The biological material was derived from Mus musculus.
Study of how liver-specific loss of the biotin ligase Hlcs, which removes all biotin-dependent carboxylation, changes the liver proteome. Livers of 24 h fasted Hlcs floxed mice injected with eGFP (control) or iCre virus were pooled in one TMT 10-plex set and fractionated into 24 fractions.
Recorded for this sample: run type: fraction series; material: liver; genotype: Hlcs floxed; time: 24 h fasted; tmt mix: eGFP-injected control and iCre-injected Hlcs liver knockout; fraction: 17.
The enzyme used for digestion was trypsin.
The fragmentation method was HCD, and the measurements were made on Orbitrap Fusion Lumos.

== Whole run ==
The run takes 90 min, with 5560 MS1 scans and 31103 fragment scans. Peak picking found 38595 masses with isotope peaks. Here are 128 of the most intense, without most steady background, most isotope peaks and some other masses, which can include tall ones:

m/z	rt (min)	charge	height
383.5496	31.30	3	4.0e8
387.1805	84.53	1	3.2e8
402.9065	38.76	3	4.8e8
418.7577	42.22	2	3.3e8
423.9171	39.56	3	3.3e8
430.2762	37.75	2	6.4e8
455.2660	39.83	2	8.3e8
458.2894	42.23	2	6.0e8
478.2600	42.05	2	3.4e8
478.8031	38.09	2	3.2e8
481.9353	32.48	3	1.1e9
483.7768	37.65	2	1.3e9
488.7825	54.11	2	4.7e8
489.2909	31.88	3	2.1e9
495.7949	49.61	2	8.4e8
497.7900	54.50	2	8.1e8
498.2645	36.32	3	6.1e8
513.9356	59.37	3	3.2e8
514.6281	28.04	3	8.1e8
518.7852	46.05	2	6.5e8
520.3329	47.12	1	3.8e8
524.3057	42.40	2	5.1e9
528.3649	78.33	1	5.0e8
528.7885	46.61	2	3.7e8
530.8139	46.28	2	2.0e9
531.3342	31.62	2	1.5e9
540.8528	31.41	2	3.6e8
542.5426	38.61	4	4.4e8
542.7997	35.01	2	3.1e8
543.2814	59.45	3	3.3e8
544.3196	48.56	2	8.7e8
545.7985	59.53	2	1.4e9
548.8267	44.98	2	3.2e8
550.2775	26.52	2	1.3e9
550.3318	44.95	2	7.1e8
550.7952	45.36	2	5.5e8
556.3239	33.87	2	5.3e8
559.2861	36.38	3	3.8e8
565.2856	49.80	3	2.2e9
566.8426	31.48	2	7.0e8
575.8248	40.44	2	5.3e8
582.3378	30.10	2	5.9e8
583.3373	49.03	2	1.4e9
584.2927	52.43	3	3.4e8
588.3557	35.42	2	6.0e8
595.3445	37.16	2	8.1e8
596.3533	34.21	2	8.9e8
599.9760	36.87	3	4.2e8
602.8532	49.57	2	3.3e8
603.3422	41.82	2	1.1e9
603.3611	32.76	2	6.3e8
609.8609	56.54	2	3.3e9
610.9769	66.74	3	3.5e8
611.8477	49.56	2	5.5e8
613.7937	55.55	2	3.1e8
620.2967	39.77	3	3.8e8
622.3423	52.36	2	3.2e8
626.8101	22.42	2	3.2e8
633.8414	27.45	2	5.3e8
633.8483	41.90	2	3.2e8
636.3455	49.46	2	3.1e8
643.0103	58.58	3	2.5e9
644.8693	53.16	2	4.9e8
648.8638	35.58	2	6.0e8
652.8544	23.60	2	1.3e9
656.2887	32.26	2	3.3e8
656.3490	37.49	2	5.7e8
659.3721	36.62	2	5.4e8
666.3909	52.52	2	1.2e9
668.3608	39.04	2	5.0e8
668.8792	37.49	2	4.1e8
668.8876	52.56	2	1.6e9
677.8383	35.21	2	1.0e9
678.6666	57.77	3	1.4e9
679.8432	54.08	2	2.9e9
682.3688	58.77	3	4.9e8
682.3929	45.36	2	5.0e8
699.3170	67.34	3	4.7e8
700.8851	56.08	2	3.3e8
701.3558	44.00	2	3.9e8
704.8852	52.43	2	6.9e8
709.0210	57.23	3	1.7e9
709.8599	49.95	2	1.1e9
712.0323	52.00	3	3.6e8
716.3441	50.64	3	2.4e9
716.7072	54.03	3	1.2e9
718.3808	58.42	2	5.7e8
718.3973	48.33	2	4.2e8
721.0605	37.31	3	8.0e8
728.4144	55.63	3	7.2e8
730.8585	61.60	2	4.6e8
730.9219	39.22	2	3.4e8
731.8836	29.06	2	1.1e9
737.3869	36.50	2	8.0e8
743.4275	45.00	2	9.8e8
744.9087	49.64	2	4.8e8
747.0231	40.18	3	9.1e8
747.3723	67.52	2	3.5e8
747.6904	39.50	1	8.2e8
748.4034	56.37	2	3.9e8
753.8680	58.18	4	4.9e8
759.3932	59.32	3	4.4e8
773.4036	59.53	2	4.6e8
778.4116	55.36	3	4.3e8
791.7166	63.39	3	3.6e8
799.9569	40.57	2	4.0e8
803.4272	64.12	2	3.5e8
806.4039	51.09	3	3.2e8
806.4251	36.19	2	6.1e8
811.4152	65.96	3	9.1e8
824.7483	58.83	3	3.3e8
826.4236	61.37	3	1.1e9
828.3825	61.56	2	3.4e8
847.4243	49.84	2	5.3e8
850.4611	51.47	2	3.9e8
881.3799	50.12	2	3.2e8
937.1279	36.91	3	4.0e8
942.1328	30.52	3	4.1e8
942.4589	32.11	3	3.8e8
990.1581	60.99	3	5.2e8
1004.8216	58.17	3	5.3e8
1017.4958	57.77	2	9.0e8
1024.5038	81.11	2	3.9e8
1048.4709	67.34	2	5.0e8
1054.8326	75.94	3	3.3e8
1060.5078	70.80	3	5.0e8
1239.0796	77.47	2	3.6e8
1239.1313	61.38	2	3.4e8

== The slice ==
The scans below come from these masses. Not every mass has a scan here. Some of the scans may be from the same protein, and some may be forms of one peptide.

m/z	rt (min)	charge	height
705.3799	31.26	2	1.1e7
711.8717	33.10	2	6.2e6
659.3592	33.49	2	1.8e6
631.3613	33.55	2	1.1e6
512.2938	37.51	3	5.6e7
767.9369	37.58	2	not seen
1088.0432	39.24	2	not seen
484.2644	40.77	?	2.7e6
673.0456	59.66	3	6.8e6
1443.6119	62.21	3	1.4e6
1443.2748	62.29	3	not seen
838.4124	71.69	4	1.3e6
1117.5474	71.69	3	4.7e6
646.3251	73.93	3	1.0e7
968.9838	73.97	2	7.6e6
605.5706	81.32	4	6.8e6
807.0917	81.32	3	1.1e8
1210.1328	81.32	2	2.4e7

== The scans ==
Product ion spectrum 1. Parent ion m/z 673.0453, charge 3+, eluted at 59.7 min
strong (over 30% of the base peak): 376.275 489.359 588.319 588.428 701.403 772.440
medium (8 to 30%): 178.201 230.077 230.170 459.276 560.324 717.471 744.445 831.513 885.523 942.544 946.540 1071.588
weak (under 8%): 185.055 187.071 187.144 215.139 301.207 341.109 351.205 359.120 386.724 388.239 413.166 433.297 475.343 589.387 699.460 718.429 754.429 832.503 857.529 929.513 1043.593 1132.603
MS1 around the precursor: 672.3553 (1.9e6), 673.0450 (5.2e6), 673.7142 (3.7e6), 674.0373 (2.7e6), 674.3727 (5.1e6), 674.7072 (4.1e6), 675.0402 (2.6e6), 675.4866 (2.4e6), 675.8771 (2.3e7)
Candidates, best first:
  [+229.1629]-ASAELALGENN[+0.9840]EVLK[+229.1629] [65%]
  [+229.1629]-ASAELALGEN[+0.9840]NEVLK[+229.1629] [35%]
The site of the modification is ambiguous.
Interpreted peaks for the first candidate:
376.275 y1 +K[+229.1629]
489.359 y2 +L
588.428 y3 +V
717.471 y4 +E
832.503 y5 +N[+0.9840]
946.540 y6 +N
1132.603 y8 +GE
301.207 b1 +[+229.1629]-A
388.239 b2 +S
459.276 b3 +A
588.319 b4 +E
701.403 b5 +L
772.440 b6 +A
885.523 b7 +L
942.544 b8 +G
1071.588 b9 +E
699.460 y4-H2O
929.513 y6-NH3
754.429 b6-H2O
560.324 a4
744.445 a6
857.529 a7
1043.593 a9
187.071 internal GE
230.077 internal NN[+0.9840]
341.109 internal ENN[+0.9840]-H2O
359.120 internal ENN[+0.9840]
230.170 intact tag

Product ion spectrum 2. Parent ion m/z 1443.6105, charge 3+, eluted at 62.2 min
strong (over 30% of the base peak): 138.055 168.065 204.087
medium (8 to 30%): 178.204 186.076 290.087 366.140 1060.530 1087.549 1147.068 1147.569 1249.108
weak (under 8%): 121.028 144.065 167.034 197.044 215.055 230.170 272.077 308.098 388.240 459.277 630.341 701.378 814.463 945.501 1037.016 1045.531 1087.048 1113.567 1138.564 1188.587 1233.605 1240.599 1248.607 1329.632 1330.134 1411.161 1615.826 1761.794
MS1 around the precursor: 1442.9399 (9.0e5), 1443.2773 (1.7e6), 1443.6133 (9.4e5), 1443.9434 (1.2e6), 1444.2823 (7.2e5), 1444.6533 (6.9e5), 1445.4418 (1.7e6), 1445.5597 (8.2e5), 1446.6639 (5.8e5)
Candidates, best first:
  [+229.1629]-GTAGNALMDGASQLVGEN[+2236.7623]R isolated at M+2 [90%]
Interpreted peaks:
388.240 b2 +[+229.1629]-GT
459.277 b3 +A
630.341 b5 +GN
701.378 b6 +A
814.463 b7 +L
945.501 b8 +M
1060.530 b9 +D
1188.587 b11 +GA
1615.826 b15
138.055 HexNAc fragment oxonium
144.065 HexNAc fragment oxonium
168.065 HexNAc-2H2O oxonium
186.076 HexNAc-H2O oxonium
204.087 HexNAc oxonium
290.087 NeuGc-H2O oxonium
308.098 NeuGc oxonium
366.140 HexHexNAc oxonium
1045.531 Y0++
1147.068 Y1++
1248.607 Y2++
1329.632 Y3++
230.170 intact tag
1147.569 Y1++ M+1
1249.108 Y2++ M+1
1330.134 Y3++ M+1

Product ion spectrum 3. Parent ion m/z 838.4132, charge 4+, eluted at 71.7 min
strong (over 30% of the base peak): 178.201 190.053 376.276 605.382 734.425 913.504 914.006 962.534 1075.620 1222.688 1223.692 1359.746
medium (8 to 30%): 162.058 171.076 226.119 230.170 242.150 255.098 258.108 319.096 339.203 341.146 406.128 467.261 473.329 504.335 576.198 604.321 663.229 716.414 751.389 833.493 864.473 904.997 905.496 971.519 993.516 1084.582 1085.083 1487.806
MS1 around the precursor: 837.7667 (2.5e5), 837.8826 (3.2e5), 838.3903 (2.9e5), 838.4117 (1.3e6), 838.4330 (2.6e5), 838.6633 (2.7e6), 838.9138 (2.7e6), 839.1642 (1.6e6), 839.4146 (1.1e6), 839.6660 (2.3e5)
Candidates, best first:
  [+42.0106]-M[+15.9949]ESSTSSSGSALGAVDPQLQHFIEVETQK[+229.1629] [99%]
Interpreted peaks:
376.276 y1 +K[+229.1629]
504.335 y2 +Q
605.382 y3 +T
734.425 y4 +E
833.493 y5 +V
962.534 y6 +E
1075.620 y7 +I
1222.688 y8 +F
1359.746 y9 +H
1487.806 y10 +Q
913.504 y13++ +PQL
1084.582 y17++
190.053 b1 +[+42.0106]-M[+15.9949]
319.096 b2 +E
406.128 b3 +S
716.414 y4-H2O
904.997 y13-NH3++
255.098 b2-CH4SO
576.198 b5-H2O
663.229 b6-H2O
162.058 a1
226.119 internal PQ
242.150 internal QL
339.203 internal PQL
341.146 internal DPQ
467.261 internal PQLQ
604.321 internal PQLQH
751.389 internal PQLQHF
230.170 intact tag
905.496 y13-NH3++ M+1
914.006 y13++ M+1
1085.083 y17++ M+1
1223.692 y8 M+1

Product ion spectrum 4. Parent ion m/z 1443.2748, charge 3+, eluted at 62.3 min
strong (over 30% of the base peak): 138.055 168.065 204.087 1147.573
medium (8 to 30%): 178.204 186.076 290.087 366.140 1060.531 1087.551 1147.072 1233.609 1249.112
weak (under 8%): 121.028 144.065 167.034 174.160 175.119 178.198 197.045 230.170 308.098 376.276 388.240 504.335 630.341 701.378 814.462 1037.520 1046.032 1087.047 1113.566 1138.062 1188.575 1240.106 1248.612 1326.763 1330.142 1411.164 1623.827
Candidates, best first:
  [+229.1629]-GTAGNALMDGASQLVGEN[+2236.7623]R isolated at M+1 [90%]
Interpreted peaks:
175.119 y1 +R
388.240 b2 +[+229.1629]-GT
630.341 b5 +AGN
701.378 b6 +A
814.462 b7 +L
1060.531 b9 +MD
138.055 HexNAc fragment oxonium
144.065 HexNAc fragment oxonium
168.065 HexNAc-2H2O oxonium
186.076 HexNAc-H2O oxonium
204.087 HexNAc oxonium
290.087 NeuGc-H2O oxonium
308.098 NeuGc oxonium
366.140 HexHexNAc oxonium
1147.072 Y1++
1248.612 Y2++
230.170 intact tag
1147.573 Y1++ M+1
1249.112 Y2++ M+1

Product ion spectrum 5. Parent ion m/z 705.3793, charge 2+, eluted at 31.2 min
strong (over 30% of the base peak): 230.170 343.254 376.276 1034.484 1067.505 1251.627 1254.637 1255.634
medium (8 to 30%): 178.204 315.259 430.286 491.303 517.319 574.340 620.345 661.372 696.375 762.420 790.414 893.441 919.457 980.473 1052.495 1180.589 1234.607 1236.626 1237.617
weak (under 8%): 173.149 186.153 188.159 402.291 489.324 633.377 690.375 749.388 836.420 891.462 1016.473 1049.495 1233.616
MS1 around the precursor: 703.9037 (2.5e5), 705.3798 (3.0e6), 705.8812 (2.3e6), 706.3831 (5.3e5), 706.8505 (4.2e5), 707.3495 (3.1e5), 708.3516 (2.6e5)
Candidates, best first:
  [+229.1629]-LSSGSEEDK[+229.1629] [99%]
Interpreted peaks:
376.276 y1 +K[+229.1629]
491.303 y2 +D
620.345 y3 +E
749.388 y4 +E
836.420 y5 +S
893.441 y6 +G
980.473 y7 +S
1067.505 y8 +S
343.254 b1 +[+229.1629]-L
430.286 b2 +S
517.319 b3 +S
574.340 b4 +G
661.372 b5 +S
790.414 b6 +E
919.457 b7 +E
1034.484 b8 +D
1049.495 y8-H2O
1016.473 b8-H2O
315.259 a1
402.291 a2
489.324 a3
633.377 a5
762.420 a6
891.462 a7
696.375 precursor-H2O++
230.170 intact tag

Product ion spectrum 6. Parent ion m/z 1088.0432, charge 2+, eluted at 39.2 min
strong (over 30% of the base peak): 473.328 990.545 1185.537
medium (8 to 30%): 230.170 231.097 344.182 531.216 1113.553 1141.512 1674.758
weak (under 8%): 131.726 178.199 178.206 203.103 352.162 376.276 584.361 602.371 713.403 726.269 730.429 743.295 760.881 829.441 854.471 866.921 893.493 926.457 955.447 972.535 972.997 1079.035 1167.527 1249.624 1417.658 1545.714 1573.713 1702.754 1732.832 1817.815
Candidates, best first:
  TEIVPDRDGSDPYQEPK[+229.1629] [99%]
Interpreted peaks:
376.276 y1 +K[+229.1629]
473.328 y2 +P
602.371 y3 +E
730.429 y4 +Q
893.493 y5 +Y
990.545 y6 +P
1249.624 y9 +GSD
760.881 y11++ +RD
1732.832 y13 +PD
866.921 y13++
972.997 y15++ +IV
231.097 b2 +TE
344.182 b3 +I
926.457 b8
1185.537 b11 +GSD
1573.713 b14 +PYQ
1702.754 b15 +E
584.361 y3-H2O
713.403 y4-NH3
972.535 y6-H2O
1167.527 b11-H2O
203.103 a2
1545.714 a14
1674.758 a15
1079.035 precursor-H2O++
230.170 intact tag

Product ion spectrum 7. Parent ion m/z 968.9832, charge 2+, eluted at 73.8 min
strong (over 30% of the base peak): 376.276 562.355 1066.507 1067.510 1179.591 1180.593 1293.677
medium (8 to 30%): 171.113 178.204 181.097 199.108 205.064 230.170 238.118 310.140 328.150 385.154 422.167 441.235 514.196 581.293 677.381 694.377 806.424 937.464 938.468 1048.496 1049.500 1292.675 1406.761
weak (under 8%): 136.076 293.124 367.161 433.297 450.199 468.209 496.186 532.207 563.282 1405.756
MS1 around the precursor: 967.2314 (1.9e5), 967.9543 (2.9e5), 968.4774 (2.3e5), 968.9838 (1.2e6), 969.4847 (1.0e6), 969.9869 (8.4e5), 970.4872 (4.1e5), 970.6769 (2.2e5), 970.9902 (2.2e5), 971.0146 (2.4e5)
Candidates, best first:
  M[+15.9949]GPTELLIEMEDWK[+229.1629] [98%]
Interpreted peaks:
376.276 y1 +K[+229.1629]
562.355 y2 +W
677.381 y3 +D
806.424 y4 +E
937.464 y5 +M
1066.507 y6 +E
1179.591 y7 +I
1292.675 y8 +L
1405.756 y9 +L
205.064 b2 +M[+15.9949]G
532.207 b5 +PTE
1048.496 y6-H2O
581.293 y7-H2O++
694.377 y9-H2O++
238.118 b3-CH4SO
385.154 b4-H2O
468.209 b5-CH4SO
514.196 b5-H2O
171.113 internal PT-CO
181.097 internal PT-H2O
199.108 internal PT
310.140 internal PTE-H2O
328.150 internal PTE
441.235 internal PTEL
230.170 intact tag
938.468 y5 M+1
1049.500 y6-H2O M+1
1067.510 y6 M+1
1180.593 y7 M+1

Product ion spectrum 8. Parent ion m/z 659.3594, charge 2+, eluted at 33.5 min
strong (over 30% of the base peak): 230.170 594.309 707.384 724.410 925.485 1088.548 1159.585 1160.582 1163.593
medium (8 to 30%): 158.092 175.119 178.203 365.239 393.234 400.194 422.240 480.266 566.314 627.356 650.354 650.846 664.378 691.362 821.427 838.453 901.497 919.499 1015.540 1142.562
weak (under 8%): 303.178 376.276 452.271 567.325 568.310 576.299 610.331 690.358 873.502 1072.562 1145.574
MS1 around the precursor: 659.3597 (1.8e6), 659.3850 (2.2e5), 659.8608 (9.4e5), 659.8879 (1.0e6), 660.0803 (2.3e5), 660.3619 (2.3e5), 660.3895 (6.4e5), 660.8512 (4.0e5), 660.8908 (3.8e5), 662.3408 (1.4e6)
Candidates, best first:
  [+229.1629]-YSNPPLNGAR [99%]
Interpreted peaks:
175.119 y1 +R
303.178 y3 +GA
627.356 y6 +PLN
724.410 y7 +P
838.453 y8 +N
925.485 y9 +S
393.234 b1 +[+229.1629]-Y
480.266 b2 +S
594.309 b3 +N
691.362 b4 +P
901.497 b6 +PL
1015.540 b7 +N
1072.562 b8 +G
158.092 y1-NH3
400.194 y4-NH3
610.331 y6-NH3
707.384 y7-NH3
821.427 y8-NH3
576.299 b3-H2O
365.239 a1
452.271 a2
566.314 a3
873.502 a6
650.354 precursor-H2O++
650.846 precursor-NH3++
422.240 internal NPPL
230.170 intact tag

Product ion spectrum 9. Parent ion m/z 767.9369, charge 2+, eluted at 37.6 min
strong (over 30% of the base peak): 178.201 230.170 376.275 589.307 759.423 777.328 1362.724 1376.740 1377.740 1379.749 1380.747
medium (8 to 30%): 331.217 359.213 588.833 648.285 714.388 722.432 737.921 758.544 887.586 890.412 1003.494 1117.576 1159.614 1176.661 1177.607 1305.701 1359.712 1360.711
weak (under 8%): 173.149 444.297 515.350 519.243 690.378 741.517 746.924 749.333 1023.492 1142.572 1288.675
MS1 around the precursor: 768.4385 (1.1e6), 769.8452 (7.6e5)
Candidates, best first:
  [+229.1629]-EC[+57.0215]EEIIRK[+229.1629] [99%]
Interpreted peaks:
376.275 y1 +K[+229.1629]
758.544 y4 +IIR
887.586 y5 +E
444.297 y5++
1176.661 y7 +C[+57.0215]E
588.833 y7++
359.213 b1 +[+229.1629]-E
519.243 b2 +C[+57.0215]
648.285 b3 +E
777.328 b4 +E
890.412 b5 +I
1003.494 b6 +I
515.350 y2-NH3
741.517 y4-NH3
1142.572 b7-NH3
331.217 a1
749.333 a4
759.423 precursor-NH3++
230.170 intact tag

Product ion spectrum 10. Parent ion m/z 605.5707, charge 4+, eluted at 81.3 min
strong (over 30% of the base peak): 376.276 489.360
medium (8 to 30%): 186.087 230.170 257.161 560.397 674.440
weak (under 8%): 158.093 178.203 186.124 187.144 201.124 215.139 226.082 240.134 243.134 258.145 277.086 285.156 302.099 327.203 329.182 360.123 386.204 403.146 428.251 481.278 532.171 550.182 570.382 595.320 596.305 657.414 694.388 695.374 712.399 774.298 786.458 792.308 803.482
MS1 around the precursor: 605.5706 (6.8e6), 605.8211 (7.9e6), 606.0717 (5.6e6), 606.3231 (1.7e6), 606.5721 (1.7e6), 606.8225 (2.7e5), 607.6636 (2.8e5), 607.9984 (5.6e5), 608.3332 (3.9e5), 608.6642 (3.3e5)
Candidates, best first:
  GAGVTLNVLEM[+15.9949]TADDLENALK[+229.1629] [90%]
Interpreted peaks:
376.276 y1 +K[+229.1629]
489.360 y2 +L
560.397 y3 +A
674.440 y4 +N
803.482 y5 +E
186.087 b3 +GAG
285.156 b4 +V
386.204 b5 +T
712.399 b8 +LNV
657.414 y4-NH3
786.458 y5-NH3
481.278 b6-H2O
595.320 b7-H2O
596.305 b7-NH3
694.388 b8-H2O
695.374 b8-NH3
158.093 a3
257.161 a4
187.144 internal TL-CO
201.124 internal VT
215.139 internal TL
240.134 internal GVT-H2O
243.134 internal LE
258.145 internal GVT
277.086 internal EM[+15.9949]
302.099 internal ADD
327.203 internal LNV
329.182 internal TLN
403.146 internal TADD
428.251 internal VTLN
230.170 intact tag

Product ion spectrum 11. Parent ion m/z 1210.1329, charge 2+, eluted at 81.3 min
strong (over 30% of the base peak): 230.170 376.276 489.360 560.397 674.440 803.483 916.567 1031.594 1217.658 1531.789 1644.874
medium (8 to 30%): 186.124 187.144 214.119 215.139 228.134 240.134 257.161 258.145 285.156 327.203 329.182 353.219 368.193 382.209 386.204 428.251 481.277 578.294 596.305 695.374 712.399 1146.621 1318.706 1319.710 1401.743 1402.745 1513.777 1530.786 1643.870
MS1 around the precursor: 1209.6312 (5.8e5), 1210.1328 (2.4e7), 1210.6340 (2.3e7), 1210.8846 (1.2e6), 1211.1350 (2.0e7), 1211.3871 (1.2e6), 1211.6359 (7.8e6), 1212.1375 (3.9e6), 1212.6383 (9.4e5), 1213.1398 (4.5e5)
The same neutral mass as scan 10, at another charge and at about the same time. Recurring here: that scan's b4, b5, b8, y1, y2, y3, y4 and y5.
Candidates, best first:
  GAGVTLNVLEM[+15.9949]TADDLENALK[+229.1629] [99%]
Interpreted peaks:
376.276 y1 +K[+229.1629]
489.360 y2 +L
560.397 y3 +A
674.440 y4 +N
803.483 y5 +E
916.567 y6 +L
1031.594 y7 +D
1146.621 y8 +D
1217.658 y9 +A
1318.706 y10 +T
285.156 b4
386.204 b5 +T
712.399 b8 +LNV
1401.743 y11-CH4SO
1530.786 y12-CH4SO
1643.870 y13-CH4SO
368.193 b5-H2O
481.277 b6-H2O
596.305 b7-NH3
695.374 b8-NH3
257.161 a4
186.124 internal NV-CO
187.144 internal TL-CO
214.119 internal NV
215.139 internal TL
228.134 internal LN
240.134 internal GVT-H2O
258.145 internal GVT
327.203 internal LNV
329.182 internal TLN
428.251 internal VTLN
230.170 intact tag
1319.710 y10 M+1
1402.745 y11-CH4SO M+1
1531.789 y12-CH4SO M+1
1644.874 y13-CH4SO M+1

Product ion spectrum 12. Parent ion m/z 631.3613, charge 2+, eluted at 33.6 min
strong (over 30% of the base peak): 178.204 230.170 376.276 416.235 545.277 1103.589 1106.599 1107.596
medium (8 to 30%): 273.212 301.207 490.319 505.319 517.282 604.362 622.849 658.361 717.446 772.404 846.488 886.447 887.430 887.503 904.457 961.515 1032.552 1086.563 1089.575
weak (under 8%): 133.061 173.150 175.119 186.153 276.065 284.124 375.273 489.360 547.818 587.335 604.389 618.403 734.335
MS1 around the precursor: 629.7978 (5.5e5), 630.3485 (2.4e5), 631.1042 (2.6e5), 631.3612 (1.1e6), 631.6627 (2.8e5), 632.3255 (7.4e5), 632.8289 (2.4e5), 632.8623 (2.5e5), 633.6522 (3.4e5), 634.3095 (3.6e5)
Candidates, best first:
  [+229.1629]-ADELNNK[+229.1629] [99%]
Interpreted peaks:
376.276 y1 +K[+229.1629]
490.319 y2 +N
604.362 y3 +N
717.446 y4 +L
846.488 y5 +E
961.515 y6 +D
301.207 b1 +[+229.1629]-A
416.235 b2 +D
545.277 b3 +E
658.361 b4 +L
772.404 b5 +N
886.447 b6 +N
587.335 y3-NH3
273.212 a1
517.282 a3
622.849 precursor-NH3++
230.170 intact tag

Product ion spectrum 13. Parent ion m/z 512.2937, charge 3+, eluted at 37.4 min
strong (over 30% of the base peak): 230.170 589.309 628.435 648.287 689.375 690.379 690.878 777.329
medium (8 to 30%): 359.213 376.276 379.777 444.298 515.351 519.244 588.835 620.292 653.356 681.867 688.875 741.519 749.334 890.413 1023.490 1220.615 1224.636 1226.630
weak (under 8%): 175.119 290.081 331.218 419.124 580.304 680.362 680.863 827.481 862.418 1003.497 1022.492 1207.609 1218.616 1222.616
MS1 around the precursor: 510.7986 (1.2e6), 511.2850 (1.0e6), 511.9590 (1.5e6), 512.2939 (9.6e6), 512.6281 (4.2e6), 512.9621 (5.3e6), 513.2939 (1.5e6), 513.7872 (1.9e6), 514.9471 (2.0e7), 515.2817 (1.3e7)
Same neutral mass as scan 9, at another charge and at about the same time. Shared peaks include that scan's b2, b3, b4, b5, b6, y1, y5++ and y7++.
Candidates, best first:
  [+229.1629]-EC[+57.0215]EEIIRK[+229.1629] [99%]
Interpreted peaks:
376.276 y1 +K[+229.1629]
379.777 y4++ +IIR
444.298 y5++ +E
588.835 y7++ +C[+57.0215]E
359.213 b1 +[+229.1629]-E
519.244 b2 +C[+57.0215]
648.287 b3 +E
777.329 b4 +E
890.413 b5 +I
1003.497 b6 +I
580.304 b7++ +R
515.351 y2-NH3
628.435 y3-NH3
741.519 y4-NH3
331.218 a1
620.292 a3
749.334 a4
862.418 a5
419.124 internal C[+57.0215]EE
230.170 intact tag

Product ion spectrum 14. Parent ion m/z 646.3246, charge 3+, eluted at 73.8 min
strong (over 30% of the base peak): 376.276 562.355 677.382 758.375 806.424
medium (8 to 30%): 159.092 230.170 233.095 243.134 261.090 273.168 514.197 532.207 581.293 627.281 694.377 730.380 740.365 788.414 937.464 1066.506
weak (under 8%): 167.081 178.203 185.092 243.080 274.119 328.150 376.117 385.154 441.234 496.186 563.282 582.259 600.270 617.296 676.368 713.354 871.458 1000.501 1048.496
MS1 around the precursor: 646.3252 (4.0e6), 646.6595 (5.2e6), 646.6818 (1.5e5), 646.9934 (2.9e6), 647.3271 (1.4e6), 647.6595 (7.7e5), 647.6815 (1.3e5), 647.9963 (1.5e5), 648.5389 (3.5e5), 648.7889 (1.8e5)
Same neutral mass as scan 7, in a different charge state and at about the same time. Recurring here: that scan's b5, y1, y2, y3, y4, y5 and y6.
Candidates, best first:
  M[+15.9949]GPTELLIEMEDWK[+229.1629] [98%]
Interpreted peaks:
376.276 y1 +K[+229.1629]
562.355 y2 +W
677.382 y3 +D
806.424 y4 +E
937.464 y5 +M
1066.506 y6 +E
532.207 b5
758.375 b7 +LL
871.458 b8 +I
1000.501 b9 +E
273.168 y2-NH3++
788.414 y4-H2O
1048.496 y6-H2O
581.293 y7-H2O++
694.377 y9-H2O++
385.154 b4-H2O
514.197 b5-H2O
627.281 b6-H2O
740.365 b7-H2O
274.119 a3
730.380 a7
233.095 internal EM-CO
243.080 internal EM-H2O
243.134 internal EL
261.090 internal EM
328.150 internal PTE
376.117 internal MED
441.234 internal PTEL
159.092 W immonium
230.170 intact tag

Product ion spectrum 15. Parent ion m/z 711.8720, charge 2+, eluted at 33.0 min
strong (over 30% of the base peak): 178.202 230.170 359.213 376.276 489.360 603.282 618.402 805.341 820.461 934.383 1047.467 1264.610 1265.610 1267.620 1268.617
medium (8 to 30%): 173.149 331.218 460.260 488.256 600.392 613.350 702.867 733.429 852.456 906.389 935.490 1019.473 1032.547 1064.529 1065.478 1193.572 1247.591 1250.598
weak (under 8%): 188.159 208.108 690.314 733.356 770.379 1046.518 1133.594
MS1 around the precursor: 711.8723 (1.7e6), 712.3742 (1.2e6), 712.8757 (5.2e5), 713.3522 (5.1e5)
Candidates, best first:
  [+229.1629]-EEDSDEIK[+229.1629] [99%]
Interpreted peaks:
376.276 y1 +K[+229.1629]
489.360 y2 +I
618.402 y3 +E
733.429 y4 +D
820.461 y5 +S
935.490 y6 +D
1064.529 y7 +E
359.213 b1 +[+229.1629]-E
488.256 b2 +E
603.282 b3 +D
690.314 b4 +S
805.341 b5 +D
934.383 b6 +E
1047.467 b7 +I
600.392 y3-H2O
1046.518 y7-H2O
331.218 a1
460.260 a2
906.389 a6
1019.473 a7
702.867 precursor-H2O++
230.170 intact tag

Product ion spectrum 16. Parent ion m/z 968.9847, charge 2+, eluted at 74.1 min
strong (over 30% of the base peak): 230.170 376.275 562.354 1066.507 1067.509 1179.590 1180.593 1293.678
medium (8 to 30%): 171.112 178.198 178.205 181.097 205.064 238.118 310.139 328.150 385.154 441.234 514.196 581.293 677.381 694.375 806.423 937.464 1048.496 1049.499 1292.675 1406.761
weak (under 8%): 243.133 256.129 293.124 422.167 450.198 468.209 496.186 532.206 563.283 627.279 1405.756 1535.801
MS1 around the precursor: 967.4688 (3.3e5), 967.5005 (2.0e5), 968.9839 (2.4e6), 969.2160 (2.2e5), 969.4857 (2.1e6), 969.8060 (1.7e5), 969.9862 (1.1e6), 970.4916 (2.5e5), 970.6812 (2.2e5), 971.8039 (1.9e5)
The same neutral mass as scan 14, in a different charge state and at about the same time. The peaks in common include scan 14's b5, y1, y2, y3, y4, y5 and y6.
Candidates, best first:
  M[+15.9949]GPTELLIEMEDWK[+229.1629] [98%]
Interpreted peaks:
376.275 y1 +K[+229.1629]
562.354 y2 +W
677.381 y3 +D
806.423 y4 +E
937.464 y5 +M
1066.507 y6 +E
1179.590 y7 +I
1292.675 y8 +L
1405.756 y9 +L
205.064 b2 +M[+15.9949]G
532.206 b5 +PTE
1048.496 y6-H2O
581.293 y7-H2O++
694.375 y9-H2O++
238.118 b3-CH4SO
385.154 b4-H2O
468.209 b5-CH4SO
514.196 b5-H2O
627.279 b6-H2O
243.133 internal EL
256.129 internal GPT
310.139 internal PTE-H2O
328.150 internal PTE
441.234 internal PTEL
230.170 intact tag
1049.499 y6-H2O M+1
1067.509 y6 M+1

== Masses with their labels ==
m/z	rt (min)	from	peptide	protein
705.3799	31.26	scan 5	[+229.1629]-LSSGSEEDK[+229.1629]	Chordc1
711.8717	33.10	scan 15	[+229.1629]-EEDSDEIK[+229.1629]	Chordc1
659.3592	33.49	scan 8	[+229.1629]-YSNPPLNGAR	Got2
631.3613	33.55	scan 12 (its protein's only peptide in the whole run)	[+229.1629]-ADELNNK[+229.1629]	Cwc27 (rests on one peptide)
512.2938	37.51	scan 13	[+229.1629]-EC[+57.0215]EEIIRK[+229.1629]	Fgb
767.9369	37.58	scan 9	[+229.1629]-EC[+57.0215]EEIIRK[+229.1629]	Fgb
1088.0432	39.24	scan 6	TEIVPDRDGSDPYQEPK[+229.1629]	Pcyt2
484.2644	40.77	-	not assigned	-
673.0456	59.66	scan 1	[+229.1629]-ASAELALGENN[+0.9840]EVLK[+229.1629] (site uncertain)	Got2
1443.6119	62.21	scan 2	[+229.1629]-GTAGNALMDGASQLVGEN[+2236.7623]R isolated at M+2	Fgb
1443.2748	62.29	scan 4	[+229.1629]-GTAGNALMDGASQLVGEN[+2236.7623]R isolated at M+1	Fgb
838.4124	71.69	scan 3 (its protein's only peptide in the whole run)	[+42.0106]-M[+15.9949]ESSTSSSGSALGAVDPQLQHFIEVETQK[+229.1629]	Timm8a1 (rests on one peptide)
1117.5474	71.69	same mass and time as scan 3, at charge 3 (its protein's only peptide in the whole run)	[+42.0106]-M[+15.9949]ESSTSSSGSALGAVDPQLQHFIEVETQK[+229.1629]	Timm8a1 (rests on one peptide)
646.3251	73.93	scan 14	M[+15.9949]GPTELLIEMEDWK[+229.1629]	Fgb
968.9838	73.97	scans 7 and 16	M[+15.9949]GPTELLIEMEDWK[+229.1629]	Fgb
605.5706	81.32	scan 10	GAGVTLNVLEM[+15.9949]TADDLENALK[+229.1629]	Ugt1a1 (or a close relative)
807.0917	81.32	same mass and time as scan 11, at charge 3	GAGVTLNVLEM[+15.9949]TADDLENALK[+229.1629]	Ugt1a1 (or a close relative)
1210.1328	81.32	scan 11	GAGVTLNVLEM[+15.9949]TADDLENALK[+229.1629]	Ugt1a1 (or a close relative)

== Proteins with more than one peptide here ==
- Scans 1 and 8: 2 peptides of Aspartate aminotransferase, mitochondrial (Got2, P05202). These scans cover residues 108-122 and 316-325 of its 430 residues.
- Scans 2, 4, 7, 9, 13, 14 and 16: 3 peptides of Fibrinogen beta chain (Fgb, Q8K0E8). These scans cover residues 230-237, 325-338 and 367-385 of its 481 residues.
- Scans 5 and 15: 2 peptides of Cysteine and histidine-rich domain-containing protein 1 (Chordc1, Q9D1P4). These scans cover residues 135-143 and 145-152 of its 331 residues.